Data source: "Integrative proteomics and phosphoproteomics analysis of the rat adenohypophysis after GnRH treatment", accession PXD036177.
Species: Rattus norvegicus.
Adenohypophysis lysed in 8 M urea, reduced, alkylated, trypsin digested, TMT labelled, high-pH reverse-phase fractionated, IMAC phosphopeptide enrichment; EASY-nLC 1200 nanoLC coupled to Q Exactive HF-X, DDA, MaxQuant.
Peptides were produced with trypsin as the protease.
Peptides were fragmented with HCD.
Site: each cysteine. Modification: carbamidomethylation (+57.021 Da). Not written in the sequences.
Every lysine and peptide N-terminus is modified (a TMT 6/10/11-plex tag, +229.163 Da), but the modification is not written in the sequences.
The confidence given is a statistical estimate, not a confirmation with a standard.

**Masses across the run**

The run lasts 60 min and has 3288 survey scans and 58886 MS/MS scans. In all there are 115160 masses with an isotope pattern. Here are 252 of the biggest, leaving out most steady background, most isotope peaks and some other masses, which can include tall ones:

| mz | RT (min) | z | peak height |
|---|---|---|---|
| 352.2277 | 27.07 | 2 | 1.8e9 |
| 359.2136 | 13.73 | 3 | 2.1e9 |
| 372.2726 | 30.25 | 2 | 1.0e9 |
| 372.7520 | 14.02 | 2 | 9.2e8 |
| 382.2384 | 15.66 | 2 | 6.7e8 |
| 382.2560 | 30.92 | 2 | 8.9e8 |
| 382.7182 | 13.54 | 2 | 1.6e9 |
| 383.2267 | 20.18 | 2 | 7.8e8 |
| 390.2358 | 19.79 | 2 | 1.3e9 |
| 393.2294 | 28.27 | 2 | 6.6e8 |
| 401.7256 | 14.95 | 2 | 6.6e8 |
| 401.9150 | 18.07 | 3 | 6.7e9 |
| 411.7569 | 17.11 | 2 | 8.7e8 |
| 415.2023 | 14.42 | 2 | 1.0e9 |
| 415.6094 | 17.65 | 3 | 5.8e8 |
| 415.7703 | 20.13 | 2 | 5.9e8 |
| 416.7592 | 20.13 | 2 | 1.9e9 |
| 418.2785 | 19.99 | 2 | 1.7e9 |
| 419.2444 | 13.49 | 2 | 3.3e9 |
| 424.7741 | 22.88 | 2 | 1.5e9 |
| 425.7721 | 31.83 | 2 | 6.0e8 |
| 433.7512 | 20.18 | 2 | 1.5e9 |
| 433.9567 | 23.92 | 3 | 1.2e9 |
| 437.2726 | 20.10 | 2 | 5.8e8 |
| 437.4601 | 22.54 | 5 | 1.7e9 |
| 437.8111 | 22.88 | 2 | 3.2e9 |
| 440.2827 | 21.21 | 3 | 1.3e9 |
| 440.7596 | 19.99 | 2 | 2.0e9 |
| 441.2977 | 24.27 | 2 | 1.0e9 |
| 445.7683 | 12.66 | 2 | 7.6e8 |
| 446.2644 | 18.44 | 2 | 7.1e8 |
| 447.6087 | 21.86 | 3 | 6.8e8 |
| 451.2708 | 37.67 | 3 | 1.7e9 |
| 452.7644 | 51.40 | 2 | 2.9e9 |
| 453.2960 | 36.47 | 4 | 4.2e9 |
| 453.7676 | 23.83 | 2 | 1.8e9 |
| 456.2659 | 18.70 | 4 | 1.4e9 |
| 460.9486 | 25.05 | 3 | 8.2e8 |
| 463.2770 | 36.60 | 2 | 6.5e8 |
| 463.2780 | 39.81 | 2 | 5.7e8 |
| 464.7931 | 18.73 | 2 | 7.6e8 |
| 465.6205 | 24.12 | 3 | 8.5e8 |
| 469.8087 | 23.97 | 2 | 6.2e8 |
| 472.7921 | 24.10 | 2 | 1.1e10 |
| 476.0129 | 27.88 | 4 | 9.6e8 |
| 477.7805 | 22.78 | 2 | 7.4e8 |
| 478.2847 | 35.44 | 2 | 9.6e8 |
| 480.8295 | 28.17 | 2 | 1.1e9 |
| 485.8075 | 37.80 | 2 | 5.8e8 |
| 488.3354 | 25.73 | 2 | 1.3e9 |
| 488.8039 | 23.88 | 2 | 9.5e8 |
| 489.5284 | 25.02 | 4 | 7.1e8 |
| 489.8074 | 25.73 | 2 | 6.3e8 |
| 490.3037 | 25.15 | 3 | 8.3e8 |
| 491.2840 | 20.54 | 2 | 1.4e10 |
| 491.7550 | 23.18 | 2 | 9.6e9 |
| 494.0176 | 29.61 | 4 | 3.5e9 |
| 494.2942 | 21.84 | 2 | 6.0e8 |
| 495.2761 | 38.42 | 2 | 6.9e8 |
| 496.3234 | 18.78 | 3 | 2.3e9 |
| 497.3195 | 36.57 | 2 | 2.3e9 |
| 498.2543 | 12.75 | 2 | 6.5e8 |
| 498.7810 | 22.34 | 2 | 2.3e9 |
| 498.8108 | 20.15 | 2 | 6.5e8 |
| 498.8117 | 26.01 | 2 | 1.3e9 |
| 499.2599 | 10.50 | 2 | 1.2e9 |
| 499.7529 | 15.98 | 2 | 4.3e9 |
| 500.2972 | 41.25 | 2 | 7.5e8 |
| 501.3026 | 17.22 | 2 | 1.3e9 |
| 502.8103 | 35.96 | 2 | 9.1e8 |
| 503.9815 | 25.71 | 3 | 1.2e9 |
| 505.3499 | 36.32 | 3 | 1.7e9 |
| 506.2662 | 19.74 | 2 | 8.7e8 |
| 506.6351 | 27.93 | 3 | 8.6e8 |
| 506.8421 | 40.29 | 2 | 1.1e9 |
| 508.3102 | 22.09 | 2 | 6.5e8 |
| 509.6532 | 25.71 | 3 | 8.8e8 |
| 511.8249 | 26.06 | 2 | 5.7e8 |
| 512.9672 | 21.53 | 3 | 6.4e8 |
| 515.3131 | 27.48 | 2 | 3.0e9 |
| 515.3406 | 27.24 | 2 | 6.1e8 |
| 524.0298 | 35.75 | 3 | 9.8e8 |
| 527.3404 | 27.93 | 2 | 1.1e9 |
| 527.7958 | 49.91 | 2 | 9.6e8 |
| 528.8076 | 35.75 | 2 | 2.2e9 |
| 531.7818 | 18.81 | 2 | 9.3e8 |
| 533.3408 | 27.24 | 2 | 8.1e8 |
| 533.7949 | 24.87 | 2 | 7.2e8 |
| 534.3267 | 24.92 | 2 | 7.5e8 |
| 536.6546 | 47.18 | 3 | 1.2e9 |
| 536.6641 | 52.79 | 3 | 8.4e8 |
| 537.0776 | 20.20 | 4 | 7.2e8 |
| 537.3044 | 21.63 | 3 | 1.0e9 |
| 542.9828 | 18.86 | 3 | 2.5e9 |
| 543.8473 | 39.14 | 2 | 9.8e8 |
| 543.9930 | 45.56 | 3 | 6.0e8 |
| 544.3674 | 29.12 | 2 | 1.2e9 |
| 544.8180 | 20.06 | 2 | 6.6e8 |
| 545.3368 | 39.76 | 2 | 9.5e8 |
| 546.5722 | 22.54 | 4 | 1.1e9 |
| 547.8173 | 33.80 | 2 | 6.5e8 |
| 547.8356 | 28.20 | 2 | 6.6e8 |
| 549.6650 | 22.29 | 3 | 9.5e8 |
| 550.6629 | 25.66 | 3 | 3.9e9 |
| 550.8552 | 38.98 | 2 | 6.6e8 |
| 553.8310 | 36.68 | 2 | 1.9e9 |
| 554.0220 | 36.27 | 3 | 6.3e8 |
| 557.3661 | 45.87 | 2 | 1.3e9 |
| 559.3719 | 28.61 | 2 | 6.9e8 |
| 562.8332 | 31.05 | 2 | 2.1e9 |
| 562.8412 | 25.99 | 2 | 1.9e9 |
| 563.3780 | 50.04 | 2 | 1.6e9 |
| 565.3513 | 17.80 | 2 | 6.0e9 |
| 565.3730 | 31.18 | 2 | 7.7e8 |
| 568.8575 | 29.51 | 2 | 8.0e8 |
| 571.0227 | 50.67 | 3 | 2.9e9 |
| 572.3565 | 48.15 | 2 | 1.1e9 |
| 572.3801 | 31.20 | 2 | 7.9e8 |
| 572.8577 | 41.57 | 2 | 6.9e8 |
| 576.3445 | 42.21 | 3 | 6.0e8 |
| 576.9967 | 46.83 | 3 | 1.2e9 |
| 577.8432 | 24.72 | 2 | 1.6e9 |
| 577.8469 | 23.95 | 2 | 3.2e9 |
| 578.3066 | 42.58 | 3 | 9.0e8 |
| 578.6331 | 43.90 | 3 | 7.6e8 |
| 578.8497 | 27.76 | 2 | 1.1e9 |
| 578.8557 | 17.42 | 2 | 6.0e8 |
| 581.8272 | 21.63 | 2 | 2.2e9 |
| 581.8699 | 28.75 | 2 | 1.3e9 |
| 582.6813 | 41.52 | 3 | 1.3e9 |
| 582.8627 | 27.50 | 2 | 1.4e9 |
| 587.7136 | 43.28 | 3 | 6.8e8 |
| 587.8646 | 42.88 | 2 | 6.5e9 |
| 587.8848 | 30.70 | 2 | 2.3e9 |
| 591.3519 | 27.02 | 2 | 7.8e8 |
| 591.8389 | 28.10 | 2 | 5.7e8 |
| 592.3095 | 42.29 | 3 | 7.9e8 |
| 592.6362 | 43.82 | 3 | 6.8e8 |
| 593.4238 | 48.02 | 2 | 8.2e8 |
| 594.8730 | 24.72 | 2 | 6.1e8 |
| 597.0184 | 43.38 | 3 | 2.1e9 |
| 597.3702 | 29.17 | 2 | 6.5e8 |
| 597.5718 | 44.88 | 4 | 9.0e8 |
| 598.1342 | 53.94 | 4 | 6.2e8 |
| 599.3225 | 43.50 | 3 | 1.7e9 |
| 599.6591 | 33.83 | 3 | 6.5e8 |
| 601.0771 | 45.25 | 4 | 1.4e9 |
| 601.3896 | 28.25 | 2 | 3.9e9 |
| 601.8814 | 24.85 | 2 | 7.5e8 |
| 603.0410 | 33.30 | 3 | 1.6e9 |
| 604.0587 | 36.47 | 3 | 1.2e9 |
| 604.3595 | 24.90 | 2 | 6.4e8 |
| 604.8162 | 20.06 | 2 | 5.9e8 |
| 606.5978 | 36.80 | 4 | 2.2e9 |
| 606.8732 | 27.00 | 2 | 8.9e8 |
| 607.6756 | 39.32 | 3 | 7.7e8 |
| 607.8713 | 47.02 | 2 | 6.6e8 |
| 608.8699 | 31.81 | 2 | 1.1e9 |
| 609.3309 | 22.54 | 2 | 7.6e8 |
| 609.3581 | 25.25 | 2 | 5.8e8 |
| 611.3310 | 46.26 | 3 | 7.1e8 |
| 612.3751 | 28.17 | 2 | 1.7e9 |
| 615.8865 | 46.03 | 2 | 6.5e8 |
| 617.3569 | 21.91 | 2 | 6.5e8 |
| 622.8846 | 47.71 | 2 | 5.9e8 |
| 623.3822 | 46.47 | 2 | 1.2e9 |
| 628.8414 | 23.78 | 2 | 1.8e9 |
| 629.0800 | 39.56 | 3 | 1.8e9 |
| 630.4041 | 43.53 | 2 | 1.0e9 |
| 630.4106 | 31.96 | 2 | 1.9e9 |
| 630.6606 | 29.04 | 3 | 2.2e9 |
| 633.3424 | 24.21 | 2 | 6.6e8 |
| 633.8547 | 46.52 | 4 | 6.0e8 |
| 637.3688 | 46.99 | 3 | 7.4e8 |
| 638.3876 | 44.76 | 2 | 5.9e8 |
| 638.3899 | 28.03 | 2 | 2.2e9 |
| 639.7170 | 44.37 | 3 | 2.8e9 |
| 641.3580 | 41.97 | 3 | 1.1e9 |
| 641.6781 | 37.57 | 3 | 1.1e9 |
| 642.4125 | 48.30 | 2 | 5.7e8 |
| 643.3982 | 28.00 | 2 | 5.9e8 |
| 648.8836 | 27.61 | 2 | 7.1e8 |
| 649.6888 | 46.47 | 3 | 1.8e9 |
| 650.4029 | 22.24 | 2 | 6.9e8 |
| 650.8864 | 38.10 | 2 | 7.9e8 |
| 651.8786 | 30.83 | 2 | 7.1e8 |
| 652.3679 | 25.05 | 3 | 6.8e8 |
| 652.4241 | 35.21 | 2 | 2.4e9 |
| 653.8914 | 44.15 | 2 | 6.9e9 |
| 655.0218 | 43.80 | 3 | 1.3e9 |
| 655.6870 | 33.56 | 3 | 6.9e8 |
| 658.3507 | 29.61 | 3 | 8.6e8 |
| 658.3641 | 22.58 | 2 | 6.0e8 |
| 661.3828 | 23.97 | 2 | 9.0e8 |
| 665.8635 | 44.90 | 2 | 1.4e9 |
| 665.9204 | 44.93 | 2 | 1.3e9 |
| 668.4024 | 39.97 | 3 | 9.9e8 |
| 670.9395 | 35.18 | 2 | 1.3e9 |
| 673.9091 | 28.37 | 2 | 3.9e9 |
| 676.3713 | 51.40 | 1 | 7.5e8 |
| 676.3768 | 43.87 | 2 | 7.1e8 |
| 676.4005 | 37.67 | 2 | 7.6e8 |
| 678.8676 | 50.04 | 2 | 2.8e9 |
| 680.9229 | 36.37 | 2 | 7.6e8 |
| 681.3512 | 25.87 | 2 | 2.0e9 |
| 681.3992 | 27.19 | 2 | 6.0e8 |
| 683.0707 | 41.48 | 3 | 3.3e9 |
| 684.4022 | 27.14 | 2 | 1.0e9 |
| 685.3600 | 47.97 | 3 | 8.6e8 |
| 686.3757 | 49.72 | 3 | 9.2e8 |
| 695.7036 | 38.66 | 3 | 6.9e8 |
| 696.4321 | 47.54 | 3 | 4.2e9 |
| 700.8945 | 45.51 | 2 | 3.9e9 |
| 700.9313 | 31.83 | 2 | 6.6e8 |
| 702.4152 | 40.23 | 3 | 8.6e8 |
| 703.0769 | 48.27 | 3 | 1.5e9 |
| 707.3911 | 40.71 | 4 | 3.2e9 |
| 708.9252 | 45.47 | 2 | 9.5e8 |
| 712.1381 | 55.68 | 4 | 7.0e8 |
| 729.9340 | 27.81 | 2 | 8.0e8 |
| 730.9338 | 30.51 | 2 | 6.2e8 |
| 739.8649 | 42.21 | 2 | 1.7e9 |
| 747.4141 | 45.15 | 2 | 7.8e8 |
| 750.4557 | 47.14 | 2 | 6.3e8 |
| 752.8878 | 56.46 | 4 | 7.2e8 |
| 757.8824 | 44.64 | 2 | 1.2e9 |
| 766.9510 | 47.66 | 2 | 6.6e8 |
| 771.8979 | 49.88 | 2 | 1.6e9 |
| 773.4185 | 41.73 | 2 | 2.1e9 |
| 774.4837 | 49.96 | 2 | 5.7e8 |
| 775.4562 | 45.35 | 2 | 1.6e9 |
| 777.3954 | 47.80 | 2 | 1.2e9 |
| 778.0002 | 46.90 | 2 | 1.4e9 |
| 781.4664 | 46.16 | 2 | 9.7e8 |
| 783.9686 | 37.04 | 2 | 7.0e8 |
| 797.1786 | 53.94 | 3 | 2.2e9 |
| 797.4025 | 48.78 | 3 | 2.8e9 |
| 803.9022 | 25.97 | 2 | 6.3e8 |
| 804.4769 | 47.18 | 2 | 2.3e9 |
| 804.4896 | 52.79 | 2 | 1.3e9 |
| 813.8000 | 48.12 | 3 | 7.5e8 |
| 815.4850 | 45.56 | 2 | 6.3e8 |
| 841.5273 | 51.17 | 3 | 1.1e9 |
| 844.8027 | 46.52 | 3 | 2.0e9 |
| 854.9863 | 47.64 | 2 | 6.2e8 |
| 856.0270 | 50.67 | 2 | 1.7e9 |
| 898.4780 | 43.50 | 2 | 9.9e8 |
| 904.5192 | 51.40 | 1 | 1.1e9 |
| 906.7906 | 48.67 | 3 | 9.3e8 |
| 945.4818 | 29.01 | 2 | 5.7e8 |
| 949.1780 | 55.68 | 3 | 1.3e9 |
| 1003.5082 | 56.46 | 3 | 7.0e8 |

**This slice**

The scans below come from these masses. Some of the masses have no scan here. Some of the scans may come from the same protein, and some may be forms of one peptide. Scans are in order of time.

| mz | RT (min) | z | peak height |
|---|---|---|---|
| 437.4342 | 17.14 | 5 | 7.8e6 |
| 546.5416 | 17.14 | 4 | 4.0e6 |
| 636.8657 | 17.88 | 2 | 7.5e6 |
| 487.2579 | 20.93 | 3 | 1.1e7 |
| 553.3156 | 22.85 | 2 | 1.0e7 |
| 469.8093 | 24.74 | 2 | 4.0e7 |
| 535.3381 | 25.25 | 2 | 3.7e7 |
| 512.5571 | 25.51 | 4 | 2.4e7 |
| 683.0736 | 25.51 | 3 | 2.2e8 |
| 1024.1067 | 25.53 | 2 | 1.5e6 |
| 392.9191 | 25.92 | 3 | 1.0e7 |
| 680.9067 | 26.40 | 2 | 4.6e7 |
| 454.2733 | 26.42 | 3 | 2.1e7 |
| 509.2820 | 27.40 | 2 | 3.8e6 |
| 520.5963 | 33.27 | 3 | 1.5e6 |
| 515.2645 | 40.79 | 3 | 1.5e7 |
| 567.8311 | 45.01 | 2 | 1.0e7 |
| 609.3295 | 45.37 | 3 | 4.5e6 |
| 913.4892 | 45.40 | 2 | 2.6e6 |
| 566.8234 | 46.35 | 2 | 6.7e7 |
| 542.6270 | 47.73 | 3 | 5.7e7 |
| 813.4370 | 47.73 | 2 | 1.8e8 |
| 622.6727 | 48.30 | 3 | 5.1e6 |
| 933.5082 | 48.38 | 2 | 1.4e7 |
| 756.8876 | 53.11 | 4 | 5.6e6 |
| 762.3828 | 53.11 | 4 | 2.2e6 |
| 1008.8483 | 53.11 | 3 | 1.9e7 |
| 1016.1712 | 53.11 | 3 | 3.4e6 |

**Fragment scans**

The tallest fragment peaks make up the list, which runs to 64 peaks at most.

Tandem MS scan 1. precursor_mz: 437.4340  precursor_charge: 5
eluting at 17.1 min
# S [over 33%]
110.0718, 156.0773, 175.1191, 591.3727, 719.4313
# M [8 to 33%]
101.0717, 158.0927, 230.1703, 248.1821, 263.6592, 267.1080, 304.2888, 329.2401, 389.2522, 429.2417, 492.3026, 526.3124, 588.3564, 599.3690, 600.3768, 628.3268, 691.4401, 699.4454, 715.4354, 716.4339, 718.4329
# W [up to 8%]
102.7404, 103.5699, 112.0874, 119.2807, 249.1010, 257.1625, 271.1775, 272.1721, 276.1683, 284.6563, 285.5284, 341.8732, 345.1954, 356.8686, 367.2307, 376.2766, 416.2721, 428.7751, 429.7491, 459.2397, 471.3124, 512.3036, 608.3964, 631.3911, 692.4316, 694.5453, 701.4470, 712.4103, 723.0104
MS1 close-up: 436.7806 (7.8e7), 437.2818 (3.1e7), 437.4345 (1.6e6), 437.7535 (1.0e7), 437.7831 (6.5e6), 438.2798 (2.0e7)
Peak annotations: y1 175.1191, y2 276.1683, y3 389.2522, y4 526.3124, y4²⁺ 263.6592, y6 712.4103, b1 345.1954, b2 459.2397, b5³⁺ 356.8686, y1-NH3 158.0927, imm(H) 110.0718, imm(R-NH3) 112.0874, cleaved tag 230.1703
Putative IDs:
1. DNHKDCSGVSVHLTR - firm

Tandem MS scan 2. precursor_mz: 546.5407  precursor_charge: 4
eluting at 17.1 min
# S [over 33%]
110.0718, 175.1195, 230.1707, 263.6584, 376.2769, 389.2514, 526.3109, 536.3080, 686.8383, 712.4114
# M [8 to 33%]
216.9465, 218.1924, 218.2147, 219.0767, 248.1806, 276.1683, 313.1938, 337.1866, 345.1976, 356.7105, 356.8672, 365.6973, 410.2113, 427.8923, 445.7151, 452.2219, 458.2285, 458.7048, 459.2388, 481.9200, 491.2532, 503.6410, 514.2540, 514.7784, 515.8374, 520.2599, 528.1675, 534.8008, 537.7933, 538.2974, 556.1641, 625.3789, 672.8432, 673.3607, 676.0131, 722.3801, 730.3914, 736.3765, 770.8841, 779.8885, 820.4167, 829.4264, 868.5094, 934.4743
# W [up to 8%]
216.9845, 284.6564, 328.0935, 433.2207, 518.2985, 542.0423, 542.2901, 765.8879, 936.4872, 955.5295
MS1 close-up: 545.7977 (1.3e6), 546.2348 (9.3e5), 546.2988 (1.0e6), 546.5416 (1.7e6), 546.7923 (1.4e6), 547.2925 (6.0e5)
Same neutral mass as scan 1, in a different charge state and at about the same time. The peaks in common include scan 1's b2, b5³⁺, y1, y2, y3, y4, y4²⁺ and y6.
Peak annotations: y1 175.1195, y2 276.1683, y3 389.2514, y4 526.3109, y4²⁺ 263.6584, y5 625.3789, y5²⁺ 313.1938, y6 712.4114, y6²⁺ 356.7105, y8 868.5094, y9 955.5295, b1 345.1976, b2 459.2388, b5²⁺ 534.8008, b5³⁺ 356.8672, b6³⁺ 410.2113, b8²⁺ 686.8383, b8³⁺ 458.2285, b9²⁺ 736.3765, b9³⁺ 491.2532, b10²⁺ 779.8885, b10³⁺ 520.2599, b11²⁺ 829.4264, b10-H2O²⁺ 770.8841, b11-H2O²⁺ 820.4167, prec-H2O⁴⁺ 542.0423, prec-NH3⁴⁺ 542.2901, imm(H) 110.0718, cleaved tag 230.1707
Putative IDs:
1. DNHKDCSGVSVHLTR - firm

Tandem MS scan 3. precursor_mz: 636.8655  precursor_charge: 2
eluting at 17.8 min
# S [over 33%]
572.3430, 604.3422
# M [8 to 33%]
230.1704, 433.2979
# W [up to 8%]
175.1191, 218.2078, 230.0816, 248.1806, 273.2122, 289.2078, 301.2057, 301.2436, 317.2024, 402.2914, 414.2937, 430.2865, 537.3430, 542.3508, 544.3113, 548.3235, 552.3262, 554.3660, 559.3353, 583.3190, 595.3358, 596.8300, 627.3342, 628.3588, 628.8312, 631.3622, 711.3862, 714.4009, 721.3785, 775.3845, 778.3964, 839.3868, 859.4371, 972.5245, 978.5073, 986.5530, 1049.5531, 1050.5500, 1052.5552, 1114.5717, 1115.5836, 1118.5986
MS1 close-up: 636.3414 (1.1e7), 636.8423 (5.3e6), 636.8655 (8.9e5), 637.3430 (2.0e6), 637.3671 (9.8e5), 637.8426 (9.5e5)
Peak annotations: y1 175.1191, y8 859.4371, y9 972.5245, b1 301.2057, b2 414.2937, b4 542.3508, a1 273.2122, prec-NH3²⁺ 628.3588, cleaved tag 230.1704
Putative IDs:
1. ALGAEAEARR - tentative
2. AIEVGRENR - speculative
Different peptides fit this precursor.

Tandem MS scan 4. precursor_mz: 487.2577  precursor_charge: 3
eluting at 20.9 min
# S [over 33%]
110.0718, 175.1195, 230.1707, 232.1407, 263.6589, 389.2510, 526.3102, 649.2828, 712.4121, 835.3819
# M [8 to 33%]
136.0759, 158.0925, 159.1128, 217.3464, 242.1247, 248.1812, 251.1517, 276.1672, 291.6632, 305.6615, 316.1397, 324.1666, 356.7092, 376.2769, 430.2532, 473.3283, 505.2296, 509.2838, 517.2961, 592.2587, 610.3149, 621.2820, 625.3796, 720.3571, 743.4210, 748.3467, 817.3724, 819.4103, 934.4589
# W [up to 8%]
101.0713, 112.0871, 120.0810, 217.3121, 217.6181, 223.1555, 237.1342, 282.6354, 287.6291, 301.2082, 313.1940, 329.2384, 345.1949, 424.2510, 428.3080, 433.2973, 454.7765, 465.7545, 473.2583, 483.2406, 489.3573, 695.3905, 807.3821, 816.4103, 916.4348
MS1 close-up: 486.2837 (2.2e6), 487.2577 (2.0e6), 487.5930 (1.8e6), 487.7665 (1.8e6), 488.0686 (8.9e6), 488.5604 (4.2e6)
Relative to scan 1, the neutral mass is about 723.38 Da lighter. Recurring here: that scan's b1, y1, y2, y3, y4, y4²⁺ and y6.
Peak annotations: y1 175.1195, y2 276.1672, y3 389.2510, y4 526.3102, y4²⁺ 263.6589, y5 625.3796, y5²⁺ 313.1940, y6 712.4121, y6²⁺ 356.7092, b1 345.1949, b2 505.2296, b3 592.2587, b4 649.2828, b5 748.3467, b6 835.3819, b7 934.4589, y1-NH3 158.0925, y4-NH3 509.2838, y6-NH3 695.3905, b6-H2O 817.3724, b7-H2O 916.4348, a5 720.3571, HL-CO internal 223.1555, VH internal 237.1342, HL internal 251.1517, SVH internal 324.1666, imm(H) 110.0718, imm(R-NH3) 112.0871, cleaved tag 230.1707
Putative IDs:
1. DCSGVSVHLTR - firm

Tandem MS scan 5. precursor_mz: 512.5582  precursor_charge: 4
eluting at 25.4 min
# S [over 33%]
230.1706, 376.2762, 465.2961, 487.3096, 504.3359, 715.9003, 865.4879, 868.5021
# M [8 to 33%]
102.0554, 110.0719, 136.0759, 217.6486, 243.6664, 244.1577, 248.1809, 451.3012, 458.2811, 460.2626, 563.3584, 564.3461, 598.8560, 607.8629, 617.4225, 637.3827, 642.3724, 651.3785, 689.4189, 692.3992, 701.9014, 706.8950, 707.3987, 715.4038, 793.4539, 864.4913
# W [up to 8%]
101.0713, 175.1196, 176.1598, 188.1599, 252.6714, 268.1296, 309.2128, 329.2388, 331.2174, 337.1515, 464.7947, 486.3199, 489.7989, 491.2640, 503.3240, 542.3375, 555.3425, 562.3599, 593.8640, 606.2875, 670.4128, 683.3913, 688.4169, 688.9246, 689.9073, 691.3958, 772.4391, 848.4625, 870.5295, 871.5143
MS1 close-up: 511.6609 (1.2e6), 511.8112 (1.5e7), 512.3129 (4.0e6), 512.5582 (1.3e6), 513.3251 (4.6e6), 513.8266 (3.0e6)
Peak annotations: y1 376.2762, y2 504.3359, y2²⁺ 252.6714, y3 617.4225, y3²⁺ 309.2128, b1 329.2388, b2 458.2811, b4²⁺ 465.2961, b6²⁺ 564.3461, b7²⁺ 607.8629, b8²⁺ 651.3785, b9²⁺ 715.9003, b10²⁺ 772.4391, y2-NH3 487.3096, y2-NH3²⁺ 244.1577, b6-H2O²⁺ 555.3425, b7-H2O²⁺ 598.8560, b8-H2O²⁺ 642.3724, b9-H2O²⁺ 706.8950, NKPT internal 670.4128, imm(Q) 101.0713, imm(E) 102.0554, cleaved tag 230.1706, b9-H2O²⁺ 13C 707.3987
Putative IDs:
1. VENKPTSSELQK - firm

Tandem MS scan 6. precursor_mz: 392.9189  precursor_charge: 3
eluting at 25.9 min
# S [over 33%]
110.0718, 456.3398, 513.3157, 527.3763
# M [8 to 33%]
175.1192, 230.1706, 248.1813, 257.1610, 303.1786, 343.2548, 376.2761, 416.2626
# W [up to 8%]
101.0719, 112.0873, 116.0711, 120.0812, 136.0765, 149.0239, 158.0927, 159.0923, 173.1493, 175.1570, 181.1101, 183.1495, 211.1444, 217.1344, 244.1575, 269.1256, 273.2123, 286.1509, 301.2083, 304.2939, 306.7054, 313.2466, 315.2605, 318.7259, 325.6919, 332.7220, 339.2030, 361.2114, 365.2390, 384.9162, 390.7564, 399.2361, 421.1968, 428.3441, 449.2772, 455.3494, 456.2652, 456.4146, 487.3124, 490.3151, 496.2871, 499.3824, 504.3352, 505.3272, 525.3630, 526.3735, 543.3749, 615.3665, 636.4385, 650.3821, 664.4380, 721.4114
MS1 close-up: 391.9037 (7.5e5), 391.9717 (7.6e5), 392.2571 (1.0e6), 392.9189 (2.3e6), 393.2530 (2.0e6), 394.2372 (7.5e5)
Peak annotations: y1 175.1192, y2 303.1786, y3 416.2626, y4 513.3157, y4²⁺ 257.1610, y5²⁺ 325.6919, y6 721.4114, y6²⁺ 361.2114, b1 343.2548, b2 456.3398, b3 527.3763, b4 664.4380, b4²⁺ 332.7220, y1-NH3 158.0927, y2-NH3 286.1509, y3-NH3 399.2361, y4-NH3 496.2871, a1 315.2605, a2 428.3441, a3 499.3824, a4 636.4385, PL-CO internal 183.1495, PL internal 211.1444, PLQ internal 339.2030, imm(Q) 101.0719, imm(H) 110.0718, imm(R-NH3) 112.0873, cleaved tag 230.1706
Putative IDs:
1. LLAHPLQR - firm

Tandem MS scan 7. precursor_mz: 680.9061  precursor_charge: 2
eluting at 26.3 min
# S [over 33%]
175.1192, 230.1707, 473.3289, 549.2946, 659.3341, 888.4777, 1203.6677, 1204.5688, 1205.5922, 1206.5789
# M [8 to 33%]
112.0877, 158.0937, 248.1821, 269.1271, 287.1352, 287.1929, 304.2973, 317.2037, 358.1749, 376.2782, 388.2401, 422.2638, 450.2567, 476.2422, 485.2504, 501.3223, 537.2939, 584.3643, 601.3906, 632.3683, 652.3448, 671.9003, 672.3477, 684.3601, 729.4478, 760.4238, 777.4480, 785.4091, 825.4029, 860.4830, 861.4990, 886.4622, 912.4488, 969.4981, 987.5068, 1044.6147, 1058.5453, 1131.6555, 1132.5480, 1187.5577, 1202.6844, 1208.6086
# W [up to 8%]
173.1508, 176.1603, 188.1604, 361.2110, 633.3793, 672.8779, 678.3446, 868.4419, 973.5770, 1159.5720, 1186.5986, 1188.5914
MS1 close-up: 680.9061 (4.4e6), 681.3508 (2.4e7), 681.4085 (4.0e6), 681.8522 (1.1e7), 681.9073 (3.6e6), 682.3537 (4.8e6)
Peak annotations: y1 376.2782, y2 473.3289, y3 601.3906, y4 729.4478, y5 860.4830, y6 973.5770, y7 1044.6147, b1 317.2037, b2 388.2401, b3 501.3223, b4 632.3683, b5 760.4238, b6 888.4777, y3-NH3 584.3643, prec-H2O²⁺ 671.9003, cleaved tag 230.1707
Putative IDs:
1. SALMQQPK - firm
Probable second peptide in the scan: GYSFTTTAER/2 at m/z 681.35, with y1 175.1192, b2 450.2567, y6 678.3446, b4 684.3601, b5 785.4091, y8 912.4488, b7 987.5068, b8 1058.5453

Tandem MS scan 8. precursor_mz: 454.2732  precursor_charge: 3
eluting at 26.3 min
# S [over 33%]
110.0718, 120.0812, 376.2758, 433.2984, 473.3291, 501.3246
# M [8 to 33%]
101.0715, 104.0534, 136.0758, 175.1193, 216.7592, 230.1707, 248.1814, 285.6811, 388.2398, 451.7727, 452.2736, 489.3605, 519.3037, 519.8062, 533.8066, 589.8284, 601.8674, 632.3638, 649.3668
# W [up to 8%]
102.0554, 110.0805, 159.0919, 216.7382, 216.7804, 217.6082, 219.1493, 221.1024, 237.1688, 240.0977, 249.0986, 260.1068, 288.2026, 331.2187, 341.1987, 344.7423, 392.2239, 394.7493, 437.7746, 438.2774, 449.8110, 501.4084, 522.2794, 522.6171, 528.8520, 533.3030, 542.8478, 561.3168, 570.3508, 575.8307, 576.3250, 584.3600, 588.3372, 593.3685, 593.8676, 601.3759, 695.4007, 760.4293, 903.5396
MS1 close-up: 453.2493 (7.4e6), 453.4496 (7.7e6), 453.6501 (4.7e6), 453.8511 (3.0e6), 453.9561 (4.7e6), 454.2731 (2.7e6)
Same neutral mass as scan 7, at another charge and at about the same time. Shared peaks include that scan's b2, b3, b4, b5, y1 and y2.
Peak annotations: y1 376.2758, y2 473.3291, y2²⁺ 237.1688, b2 388.2398, b3 501.3246, b4 632.3638, b5 760.4293, y3-NH3 584.3600, imm(Q) 101.0715, imm(M) 104.0534, cleaved tag 230.1707
Putative IDs:
1. SALMQQPK - firm

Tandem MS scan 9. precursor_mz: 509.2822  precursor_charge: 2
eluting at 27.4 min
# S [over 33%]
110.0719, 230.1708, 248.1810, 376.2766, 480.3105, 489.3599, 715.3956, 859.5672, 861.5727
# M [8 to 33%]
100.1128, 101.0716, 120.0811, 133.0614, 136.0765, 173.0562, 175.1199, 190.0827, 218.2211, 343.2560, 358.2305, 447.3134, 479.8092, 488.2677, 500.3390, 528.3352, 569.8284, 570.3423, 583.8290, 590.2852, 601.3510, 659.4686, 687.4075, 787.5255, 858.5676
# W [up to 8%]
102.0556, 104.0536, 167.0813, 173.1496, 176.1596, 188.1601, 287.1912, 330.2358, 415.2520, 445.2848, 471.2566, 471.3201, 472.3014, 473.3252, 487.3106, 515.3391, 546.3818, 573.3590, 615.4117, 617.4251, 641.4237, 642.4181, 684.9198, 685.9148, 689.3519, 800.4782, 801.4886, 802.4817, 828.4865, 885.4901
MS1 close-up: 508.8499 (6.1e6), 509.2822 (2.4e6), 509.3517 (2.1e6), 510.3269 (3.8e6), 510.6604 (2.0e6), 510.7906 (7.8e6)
Peak annotations: y1 133.0614, y2 190.0827, b1 287.1912, b4 488.2677, b5 601.3510, b6 715.3956, b7 828.4865, b8 885.4901, y2-NH3 173.0562, a5 573.3590, cleaved tag 230.1708
Putative IDs:
1. GSGGLNLGN - firm

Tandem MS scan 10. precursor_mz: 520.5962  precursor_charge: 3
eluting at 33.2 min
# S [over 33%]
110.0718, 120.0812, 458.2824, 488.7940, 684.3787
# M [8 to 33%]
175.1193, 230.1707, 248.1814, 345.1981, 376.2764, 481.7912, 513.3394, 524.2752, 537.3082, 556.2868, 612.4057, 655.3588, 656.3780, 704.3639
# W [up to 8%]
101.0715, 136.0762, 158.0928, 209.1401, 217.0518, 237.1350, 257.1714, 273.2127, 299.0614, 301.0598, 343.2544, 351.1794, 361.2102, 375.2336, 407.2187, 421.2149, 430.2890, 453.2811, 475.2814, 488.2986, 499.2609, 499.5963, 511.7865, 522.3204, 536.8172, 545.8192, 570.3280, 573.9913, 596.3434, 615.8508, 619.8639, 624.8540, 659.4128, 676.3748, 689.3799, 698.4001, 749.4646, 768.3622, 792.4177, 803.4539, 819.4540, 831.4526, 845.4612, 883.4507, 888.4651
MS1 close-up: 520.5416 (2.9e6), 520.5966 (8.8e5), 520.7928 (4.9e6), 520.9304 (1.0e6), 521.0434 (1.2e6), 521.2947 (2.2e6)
Peak annotations: y1 175.1193, y4 556.2868, y5 655.3588, y6 792.4177, b1 361.2102, b2 524.2752, b4 768.3622, y1-NH3 158.0928, b4-CH4SO 704.3639, prec-CH4SO³⁺ 499.2609, imm(H) 110.0718, imm(F) 120.0812, imm(Y) 136.0762, cleaved tag 230.1707, prec-CH4SO³⁺ 13C 499.5963
Putative IDs:
1. MYPM[Oxidation]HVFAYR - firm
Probable second peptide in the scan: DLPEFGTQGGVHVHK/4 at m/z 520.54, with y1 376.2764, b2 458.2824, y2 513.3394, y3 612.4057, b4 684.3787, y4 749.4646, b6 888.4651

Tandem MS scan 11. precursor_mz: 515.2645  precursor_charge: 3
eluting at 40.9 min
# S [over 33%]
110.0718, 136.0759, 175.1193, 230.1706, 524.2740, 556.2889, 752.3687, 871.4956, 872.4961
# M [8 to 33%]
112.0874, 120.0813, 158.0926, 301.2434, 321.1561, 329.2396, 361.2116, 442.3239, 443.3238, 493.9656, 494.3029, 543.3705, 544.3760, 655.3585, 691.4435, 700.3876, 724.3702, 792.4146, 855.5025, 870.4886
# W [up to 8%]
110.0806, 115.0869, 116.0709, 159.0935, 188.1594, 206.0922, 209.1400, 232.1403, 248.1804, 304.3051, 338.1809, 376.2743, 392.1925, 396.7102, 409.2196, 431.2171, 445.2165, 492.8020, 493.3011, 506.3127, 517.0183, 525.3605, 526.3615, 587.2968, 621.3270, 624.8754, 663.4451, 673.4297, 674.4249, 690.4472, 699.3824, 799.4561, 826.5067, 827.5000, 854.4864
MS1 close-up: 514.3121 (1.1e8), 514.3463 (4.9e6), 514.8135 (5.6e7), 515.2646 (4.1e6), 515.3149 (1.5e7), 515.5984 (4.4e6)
Relative to scan 10, the neutral mass is about 16.00 Da lighter. Shared peaks include scan 10's b1, b2, y1, y4, y5 and y6. Moved by the same mass: scan 10's b4 to 752.3687.
Peak annotations: y1 175.1193, y2 338.1809, y3 409.2196, y4 556.2889, y5 655.3585, y6 792.4146, y6²⁺ 396.7102, b1 361.2116, b2 524.2740, b3 621.3270, b4 752.3687, b5²⁺ 445.2165, y1-NH3 158.0926, y2-NH3 321.1561, y3-NH3 392.1925, a4 724.3702, imm(H) 110.0718, imm(R-NH3) 112.0874, imm(F) 120.0813, imm(Y) 136.0759, cleaved tag 230.1706
Putative IDs:
1. MYPMHVFAYR - firm

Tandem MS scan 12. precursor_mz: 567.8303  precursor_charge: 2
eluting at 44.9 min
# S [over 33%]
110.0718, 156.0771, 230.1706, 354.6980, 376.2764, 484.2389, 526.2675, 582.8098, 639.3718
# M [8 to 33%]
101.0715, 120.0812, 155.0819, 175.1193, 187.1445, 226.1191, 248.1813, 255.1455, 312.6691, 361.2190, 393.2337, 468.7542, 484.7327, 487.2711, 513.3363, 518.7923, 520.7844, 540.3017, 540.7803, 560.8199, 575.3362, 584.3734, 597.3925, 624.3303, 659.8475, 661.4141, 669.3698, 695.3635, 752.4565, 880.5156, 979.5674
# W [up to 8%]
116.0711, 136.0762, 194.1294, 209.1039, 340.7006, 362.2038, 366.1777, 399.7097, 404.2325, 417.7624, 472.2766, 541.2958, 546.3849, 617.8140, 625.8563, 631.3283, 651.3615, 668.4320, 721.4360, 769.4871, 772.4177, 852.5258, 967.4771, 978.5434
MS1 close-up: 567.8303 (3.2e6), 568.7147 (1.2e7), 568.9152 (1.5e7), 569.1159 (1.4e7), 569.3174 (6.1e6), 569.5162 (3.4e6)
Peak annotations: y1 156.0771, y2 255.1455, b1 393.2337, b2 540.3017, b3 639.3718, b4 752.4565, b5 880.5156, y3-NH3 366.1777, imm(Q) 101.0715, imm(H) 110.0718, imm(F) 120.0812, imm(Y) 136.0762, cleaved tag 230.1706
Putative IDs:
1. YFVLQVH - firm

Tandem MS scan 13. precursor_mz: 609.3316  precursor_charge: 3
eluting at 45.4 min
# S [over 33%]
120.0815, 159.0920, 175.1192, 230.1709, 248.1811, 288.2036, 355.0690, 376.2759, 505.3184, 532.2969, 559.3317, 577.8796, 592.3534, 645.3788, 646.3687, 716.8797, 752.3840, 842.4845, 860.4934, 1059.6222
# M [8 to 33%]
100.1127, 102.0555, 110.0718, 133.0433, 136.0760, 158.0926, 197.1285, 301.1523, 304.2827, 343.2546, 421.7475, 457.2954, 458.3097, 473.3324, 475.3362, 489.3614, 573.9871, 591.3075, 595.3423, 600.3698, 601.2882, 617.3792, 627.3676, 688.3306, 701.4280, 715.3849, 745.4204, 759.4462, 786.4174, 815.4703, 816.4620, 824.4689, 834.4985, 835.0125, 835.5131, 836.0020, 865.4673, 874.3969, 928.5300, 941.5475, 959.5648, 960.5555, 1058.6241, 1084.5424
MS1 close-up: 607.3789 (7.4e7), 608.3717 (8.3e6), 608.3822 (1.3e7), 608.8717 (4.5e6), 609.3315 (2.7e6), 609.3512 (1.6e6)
Peak annotations: y1 175.1192, y5 601.2882, y5²⁺ 301.1523, y6 688.3306, y7 874.3969, y9 1084.5424, y10²⁺ 591.3075, b3 532.2969, b4 645.3788, y1-NH3 158.0926, b4-H2O 627.3676, a4 617.3792, imm(E) 102.0555, imm(W) 159.0920, cleaved tag 230.1709
Putative IDs:
1. NTSLPPLWSPEAER - good

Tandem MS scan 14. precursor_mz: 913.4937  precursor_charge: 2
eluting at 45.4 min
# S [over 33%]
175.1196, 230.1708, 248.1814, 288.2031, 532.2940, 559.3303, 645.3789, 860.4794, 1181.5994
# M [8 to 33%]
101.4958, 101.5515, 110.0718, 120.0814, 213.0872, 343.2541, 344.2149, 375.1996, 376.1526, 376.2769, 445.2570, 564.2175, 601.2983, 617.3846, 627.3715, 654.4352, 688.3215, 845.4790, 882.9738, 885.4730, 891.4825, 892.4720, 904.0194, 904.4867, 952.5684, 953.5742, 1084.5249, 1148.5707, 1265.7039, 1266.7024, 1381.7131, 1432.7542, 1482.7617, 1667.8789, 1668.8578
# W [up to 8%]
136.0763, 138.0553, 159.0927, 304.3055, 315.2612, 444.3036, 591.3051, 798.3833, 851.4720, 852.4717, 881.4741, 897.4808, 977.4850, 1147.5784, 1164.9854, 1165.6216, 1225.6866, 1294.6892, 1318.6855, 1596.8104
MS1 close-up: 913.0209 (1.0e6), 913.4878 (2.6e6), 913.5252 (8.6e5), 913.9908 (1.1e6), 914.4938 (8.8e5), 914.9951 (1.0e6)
Same neutral mass as scan 13, at another charge and at about the same time. Recurring here: scan 13's b3, b4, y1, y5, y6 and y10²⁺.
Peak annotations: y1 175.1196, y3 375.1996, y5 601.2983, y6 688.3215, y10 1181.5994, y10²⁺ 591.3051, y11 1294.6892, y12 1381.7131, y13 1482.7617, b1 344.2149, b2 445.2570, b3 532.2940, b4 645.3789, b7 952.5684, b9 1225.6866, b4-H2O 627.3715, a4 617.3846, prec-H2O²⁺ 904.4867, imm(W) 159.0927, cleaved tag 230.1708, b7 13C 953.5742
Putative IDs:
1. NTSLPPLWSPEAER - good

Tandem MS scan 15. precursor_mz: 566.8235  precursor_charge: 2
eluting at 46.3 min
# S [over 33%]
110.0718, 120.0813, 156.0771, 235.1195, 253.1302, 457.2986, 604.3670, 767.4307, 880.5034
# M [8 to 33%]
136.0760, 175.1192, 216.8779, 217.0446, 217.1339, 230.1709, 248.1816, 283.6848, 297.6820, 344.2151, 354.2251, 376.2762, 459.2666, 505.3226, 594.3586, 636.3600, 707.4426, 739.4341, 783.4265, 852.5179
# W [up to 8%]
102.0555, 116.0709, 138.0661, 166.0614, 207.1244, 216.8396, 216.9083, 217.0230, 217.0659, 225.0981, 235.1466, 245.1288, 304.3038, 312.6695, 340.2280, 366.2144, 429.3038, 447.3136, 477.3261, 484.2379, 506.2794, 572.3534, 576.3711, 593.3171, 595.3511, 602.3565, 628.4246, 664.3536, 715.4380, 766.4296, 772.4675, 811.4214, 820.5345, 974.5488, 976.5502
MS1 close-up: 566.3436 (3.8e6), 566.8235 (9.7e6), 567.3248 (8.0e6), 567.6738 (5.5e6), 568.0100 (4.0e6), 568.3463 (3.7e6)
Peak annotations: y1 156.0771, y2 253.1302, y3 366.2144, b1 344.2151, b2 457.2986, b3 604.3670, b4 767.4307, y1-H2O 138.0661, y2-H2O 235.1195, a2 429.3038, a3 576.3711, a4 739.4341, imm(H) 110.0718, imm(F) 120.0813, imm(Y) 136.0760, cleaved tag 230.1709
Putative IDs:
1. NLFYLPH - firm

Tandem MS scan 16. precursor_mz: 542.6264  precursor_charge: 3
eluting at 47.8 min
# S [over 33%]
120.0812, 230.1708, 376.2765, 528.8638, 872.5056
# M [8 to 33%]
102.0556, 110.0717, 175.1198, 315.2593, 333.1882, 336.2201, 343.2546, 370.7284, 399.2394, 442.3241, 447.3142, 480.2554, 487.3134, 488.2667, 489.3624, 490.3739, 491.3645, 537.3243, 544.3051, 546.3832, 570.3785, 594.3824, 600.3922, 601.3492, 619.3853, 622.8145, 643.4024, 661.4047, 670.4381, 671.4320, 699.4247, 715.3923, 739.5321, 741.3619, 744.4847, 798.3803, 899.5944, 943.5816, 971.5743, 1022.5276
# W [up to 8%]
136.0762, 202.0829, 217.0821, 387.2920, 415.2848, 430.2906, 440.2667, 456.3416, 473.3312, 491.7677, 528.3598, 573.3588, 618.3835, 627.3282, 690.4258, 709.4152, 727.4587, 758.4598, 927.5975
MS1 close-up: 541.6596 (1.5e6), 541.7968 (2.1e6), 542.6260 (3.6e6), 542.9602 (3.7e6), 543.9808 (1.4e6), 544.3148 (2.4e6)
Relative to scan 9, this peptide measures about 608.31 Da heavier. Recurring here: scan 9's b4, b5 and b6. Shifted by that mass: scan 9's y1 to 741.3619 (y6 here), y2 to 798.3803 (y7 here).
Peak annotations: y1 175.1198, y3 333.1882, y4 480.2554, y5 627.3282, y6 741.3619, y7 798.3803, b4 488.2667, b5 601.3492, b6 715.3923, a5 573.3588, imm(F) 120.0812, cleaved tag 230.1708
Putative IDs:
1. GSGGLNLGNFFASR - firm

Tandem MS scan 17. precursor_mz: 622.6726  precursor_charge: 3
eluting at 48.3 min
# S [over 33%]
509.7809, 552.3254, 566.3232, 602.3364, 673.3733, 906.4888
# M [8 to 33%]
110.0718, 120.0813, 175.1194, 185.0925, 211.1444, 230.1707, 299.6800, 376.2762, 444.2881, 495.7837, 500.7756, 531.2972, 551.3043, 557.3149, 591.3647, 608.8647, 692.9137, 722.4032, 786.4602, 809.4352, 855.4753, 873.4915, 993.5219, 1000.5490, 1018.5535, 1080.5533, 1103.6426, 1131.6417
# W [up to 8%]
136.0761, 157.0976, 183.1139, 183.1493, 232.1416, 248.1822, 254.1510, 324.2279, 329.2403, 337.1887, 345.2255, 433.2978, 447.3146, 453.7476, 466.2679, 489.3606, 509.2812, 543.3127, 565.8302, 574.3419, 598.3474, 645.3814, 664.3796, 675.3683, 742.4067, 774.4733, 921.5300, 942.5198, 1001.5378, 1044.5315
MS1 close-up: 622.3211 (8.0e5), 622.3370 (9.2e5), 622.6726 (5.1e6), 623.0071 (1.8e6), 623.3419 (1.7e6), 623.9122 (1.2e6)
Peak annotations: y1 175.1194, y2 232.1416, y3 345.2255, y5 591.3647, y6 722.4032, y7 809.4352, y8 906.4888, y8²⁺ 453.7476, y9 993.5219, y10 1080.5533, b1 329.2403, b3 531.2972, b4 602.3364, b5 673.3733, b6 786.4602, b7 873.4915, y5-NH3 574.3419, b7-H2O 855.4753, b8-H2O 942.5198, a5 645.3814, SP-CO internal 157.0976, SP internal 185.0925, imm(F) 120.0813, cleaved tag 230.1707
Putative IDs:
1. VDSAALSSPSMFVLGR - firm

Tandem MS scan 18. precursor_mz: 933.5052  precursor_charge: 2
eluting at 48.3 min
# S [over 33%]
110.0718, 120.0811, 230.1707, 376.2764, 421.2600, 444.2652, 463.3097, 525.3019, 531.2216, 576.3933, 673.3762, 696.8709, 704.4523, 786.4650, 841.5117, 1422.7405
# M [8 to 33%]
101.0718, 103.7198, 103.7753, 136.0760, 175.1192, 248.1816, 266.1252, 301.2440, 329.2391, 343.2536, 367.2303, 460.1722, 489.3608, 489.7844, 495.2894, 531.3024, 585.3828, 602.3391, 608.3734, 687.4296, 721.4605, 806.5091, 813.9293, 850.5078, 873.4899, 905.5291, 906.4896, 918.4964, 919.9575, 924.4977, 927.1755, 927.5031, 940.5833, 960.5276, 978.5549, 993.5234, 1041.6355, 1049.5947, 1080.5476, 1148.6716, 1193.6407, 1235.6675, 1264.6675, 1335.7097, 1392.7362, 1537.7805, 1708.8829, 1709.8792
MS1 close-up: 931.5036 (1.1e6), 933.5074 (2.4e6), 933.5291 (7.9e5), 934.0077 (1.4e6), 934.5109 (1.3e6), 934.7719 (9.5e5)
The same neutral mass as scan 17, at another charge and at about the same time. The peaks in common include that scan's b4, b5, b6, b7, y1, y8, y9 and y10.
Peak annotations: y1 175.1192, y8 906.4896, y9 993.5234, y10 1080.5476, y11 1193.6407, y12 1264.6675, y13 1335.7097, y15 1537.7805, b1 329.2391, b2 444.2652, b3 531.3024, b4 602.3391, b5 673.3762, b6 786.4650, b7 873.4899, b8 960.5276, b12 1422.7405, a1 301.2440, prec-H2O²⁺ 924.4977, imm(F) 120.0811, cleaved tag 230.1707
Putative IDs:
1. VDSAALSSPSMFVLGR - firm
Probable second peptide in the scan: HQILEQAVEDYAETVHQLSK/3 at m/z 932.84, with y1 376.2764, y2 463.3097, b2 495.2894, y3 576.3933, b3 608.3734, y4 704.4523, b4 721.4605, y5 841.5117, b5 850.5078, y6 940.5833, y7 1041.6355, b7 1049.5947, b8 1148.6716, b10 1392.7362

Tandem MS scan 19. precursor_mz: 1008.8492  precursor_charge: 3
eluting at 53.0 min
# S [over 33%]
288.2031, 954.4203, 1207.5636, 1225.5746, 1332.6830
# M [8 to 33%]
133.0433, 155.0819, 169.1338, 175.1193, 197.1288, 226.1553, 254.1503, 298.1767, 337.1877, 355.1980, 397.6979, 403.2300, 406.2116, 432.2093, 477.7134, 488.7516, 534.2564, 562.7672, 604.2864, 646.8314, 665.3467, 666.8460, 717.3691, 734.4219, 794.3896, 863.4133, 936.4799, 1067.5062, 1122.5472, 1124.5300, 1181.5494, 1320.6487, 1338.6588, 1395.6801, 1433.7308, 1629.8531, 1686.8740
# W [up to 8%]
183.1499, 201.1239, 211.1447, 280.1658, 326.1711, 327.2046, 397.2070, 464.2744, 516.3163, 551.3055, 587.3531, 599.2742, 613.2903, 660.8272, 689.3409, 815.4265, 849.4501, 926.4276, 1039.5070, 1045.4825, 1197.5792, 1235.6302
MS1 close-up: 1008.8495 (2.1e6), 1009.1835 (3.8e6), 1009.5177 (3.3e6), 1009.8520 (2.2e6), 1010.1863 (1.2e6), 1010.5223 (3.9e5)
Peak annotations: y1 175.1193, y2 288.2031, y3 403.2300, y4 516.3163, y5 587.3531, y6 734.4219, y7 849.4501, y8 936.4799, y10 1122.5472, y11 1235.6302, y12 1332.6830, y12²⁺ 666.8460, y13 1433.7308, y13²⁺ 717.3691, y15 1629.8531, y15²⁺ 815.4265, y16 1686.8740, b2 464.2744, b3 551.3055, b4 665.3467, b5 794.3896, b6 954.4203, b7 1067.5062, b8 1124.5300, b9 1225.5746, b10 1338.6588, b11 1395.6801, b9-H2O 1207.5636, b10-H2O 1320.6487, a6 926.4276, a7 1039.5070, a9 1197.5792, GP internal 155.0819, PV-CO internal 169.1338, PL-CO internal 183.1499, PV internal 197.1288, VT internal 201.1239, PL internal 211.1447, GPV internal 254.1503, PVT-H2O internal 280.1658, PVT internal 298.1767, PLD internal 326.1711, GPVT internal 355.1980, PLDA internal 397.2070, imm(C(cam)) 133.0433
Putative IDs:
1. SFSNECLGTIGPVTPLDASDFALDIR - firm

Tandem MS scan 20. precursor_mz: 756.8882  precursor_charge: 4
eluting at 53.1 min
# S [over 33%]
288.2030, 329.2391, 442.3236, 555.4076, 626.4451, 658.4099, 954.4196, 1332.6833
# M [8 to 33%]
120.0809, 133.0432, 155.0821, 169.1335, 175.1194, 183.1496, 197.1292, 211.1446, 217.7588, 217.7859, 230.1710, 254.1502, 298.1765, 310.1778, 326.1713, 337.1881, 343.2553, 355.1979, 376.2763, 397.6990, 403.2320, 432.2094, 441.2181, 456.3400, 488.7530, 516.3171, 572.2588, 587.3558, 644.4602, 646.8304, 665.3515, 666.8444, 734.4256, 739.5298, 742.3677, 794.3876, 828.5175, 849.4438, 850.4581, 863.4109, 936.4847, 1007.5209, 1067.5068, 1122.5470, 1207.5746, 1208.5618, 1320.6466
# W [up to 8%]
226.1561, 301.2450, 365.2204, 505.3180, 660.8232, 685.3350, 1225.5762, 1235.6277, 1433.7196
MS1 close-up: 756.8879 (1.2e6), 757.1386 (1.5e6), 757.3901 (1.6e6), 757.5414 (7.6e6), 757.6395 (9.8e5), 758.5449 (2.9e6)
The same neutral mass as scan 19, at another charge and at about the same time. Shared peaks include that scan's y6, y7, y8, y10, y11, y12, y12²⁺ and y13.
Peak annotations: y1 175.1194, y2 288.2030, y3 403.2320, y4 516.3171, y5 587.3558, y6 734.4256, y7 849.4438, y8 936.4847, y9 1007.5209, y10 1122.5470, y11 1235.6277, y12 1332.6833, y12²⁺ 666.8444, y13 1433.7196, b4 665.3515, b5 794.3876, b6 954.4196, b7 1067.5068, b9 1225.5762, b9-H2O 1207.5746, b9-NH3 1208.5618, b10-H2O 1320.6466, GPV internal 254.1502, PVT internal 298.1765, PLD internal 326.1713, GPVT internal 355.1979, imm(F) 120.0809, imm(C(cam)) 133.0432, cleaved tag 230.1710
Putative IDs:
1. SFSNECLGTIGPVTPLDASDFALDIR - firm

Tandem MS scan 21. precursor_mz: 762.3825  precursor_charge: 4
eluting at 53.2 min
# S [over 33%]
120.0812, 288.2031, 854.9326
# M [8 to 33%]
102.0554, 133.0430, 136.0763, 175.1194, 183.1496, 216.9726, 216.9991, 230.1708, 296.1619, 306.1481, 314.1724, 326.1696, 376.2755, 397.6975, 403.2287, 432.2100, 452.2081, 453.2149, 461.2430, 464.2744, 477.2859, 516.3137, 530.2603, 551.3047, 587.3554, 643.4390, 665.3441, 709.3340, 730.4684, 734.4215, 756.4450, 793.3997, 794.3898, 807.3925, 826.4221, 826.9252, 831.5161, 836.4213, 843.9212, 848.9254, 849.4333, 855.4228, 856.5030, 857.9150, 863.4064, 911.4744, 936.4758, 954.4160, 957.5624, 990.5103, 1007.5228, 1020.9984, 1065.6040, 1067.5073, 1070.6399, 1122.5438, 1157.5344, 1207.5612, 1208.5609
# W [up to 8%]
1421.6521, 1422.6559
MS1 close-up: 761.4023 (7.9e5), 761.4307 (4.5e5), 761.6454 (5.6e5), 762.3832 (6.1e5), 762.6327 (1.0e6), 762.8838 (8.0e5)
Compared with scan 19, this peptide measures about 21.98 Da heavier. Recurring here: scan 19's b7, y1, y2, y3, y4, y5, y6 and y8. Shifted by that mass, divided by the ion's charge: scan 19's y15²⁺ to 826.4221.
Peak annotations: y1 175.1194, y2 288.2031, y3 403.2287, y4 516.3137, y5 587.3554, y6 734.4215, y8 936.4758, y9 1007.5228, y15²⁺ 826.4221, y16²⁺ 854.9326, y17²⁺ 911.4744, y19²⁺ 990.5103, b2 464.2744, b3 551.3047, b4 665.3441, b5 794.3898, b6 954.4160, b7 1067.5073, b9-H2O 1207.5612, b9-NH3 1208.5609, imm(E) 102.0554, imm(F) 120.0812, imm(C(cam)) 133.0430, cleaved tag 230.1708, y15²⁺ 13C 826.9252
Putative IDs:
1. SFSNECLGTIGPVTPLDASDFALDIR, carrying a sodium ion in place of a proton (+21.982 Da) at an undetermined site - good

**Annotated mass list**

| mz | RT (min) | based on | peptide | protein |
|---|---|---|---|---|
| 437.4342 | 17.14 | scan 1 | DNHKDCSGVSVHLTR | Pam |
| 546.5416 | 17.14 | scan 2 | DNHKDCSGVSVHLTR | Pam |
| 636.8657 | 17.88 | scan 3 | ALGAEAEARR (only a guess) | - |
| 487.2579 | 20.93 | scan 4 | DCSGVSVHLTR | Pam |
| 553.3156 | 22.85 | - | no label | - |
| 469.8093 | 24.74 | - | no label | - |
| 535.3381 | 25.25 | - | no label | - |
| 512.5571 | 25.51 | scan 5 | VENKPTSSELQK | Pam |
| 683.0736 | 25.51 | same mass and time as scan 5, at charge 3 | VENKPTSSELQK | Pam |
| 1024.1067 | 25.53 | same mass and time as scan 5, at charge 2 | VENKPTSSELQK | Pam |
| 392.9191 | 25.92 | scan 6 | LLAHPLQR | Babam1 |
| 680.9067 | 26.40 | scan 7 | SALMQQPK | Pam |
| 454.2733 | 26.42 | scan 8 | SALMQQPK | Pam |
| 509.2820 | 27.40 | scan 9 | GSGGLNLGN | Pam |
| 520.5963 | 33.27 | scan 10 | MYPM[Oxidation]HVFAYR | Pam |
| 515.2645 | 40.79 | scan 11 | MYPMHVFAYR | Pam |
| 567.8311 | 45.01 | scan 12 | YFVLQVH | Pam |
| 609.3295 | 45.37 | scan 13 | NTSLPPLWSPEAER | Nup153 |
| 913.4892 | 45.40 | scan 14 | NTSLPPLWSPEAER | Nup153 |
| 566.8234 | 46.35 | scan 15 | NLFYLPH | Pam |
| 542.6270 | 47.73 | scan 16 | GSGGLNLGNFFASR | Pam |
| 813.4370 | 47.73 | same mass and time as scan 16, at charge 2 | GSGGLNLGNFFASR | Pam |
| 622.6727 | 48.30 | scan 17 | VDSAALSSPSMFVLGR | Nup153 |
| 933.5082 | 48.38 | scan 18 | VDSAALSSPSMFVLGR | Nup153 |
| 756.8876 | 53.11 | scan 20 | SFSNECLGTIGPVTPLDASDFALDIR | Pam |
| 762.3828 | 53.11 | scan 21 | SFSNECLGTIGPVTPLDASDFALDIR, carrying a sodium ion in place of a proton (+21.982 Da) at an undetermined site | Pam |
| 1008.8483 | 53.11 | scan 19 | SFSNECLGTIGPVTPLDASDFALDIR | Pam |
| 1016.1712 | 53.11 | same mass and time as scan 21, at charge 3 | SFSNECLGTIGPVTPLDASDFALDIR and a sodium ion in place of a proton (+21.982 Da), position not fixed by the fragments | Pam |

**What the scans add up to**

- Scans 1, 2, 4, 5, 7, 8, 9, 10, 11, 12, 15, 16, 19, 20 and 21: 10 peptides of Peptidylglycine alpha-amidating monooxygenase (Pam, P14925). These scans cover residues 42-67, 166-172, 181-195, 231-240, 376-383, 579-585, 841-852 and 920-933 of its 976 residues.
- Scans 13, 14, 17 and 18: 2 peptides of Nuclear pore complex protein Nup153 (Nup153, P49791). These scans cover residues 202-215 and 1080-1095 of its 1468 residues.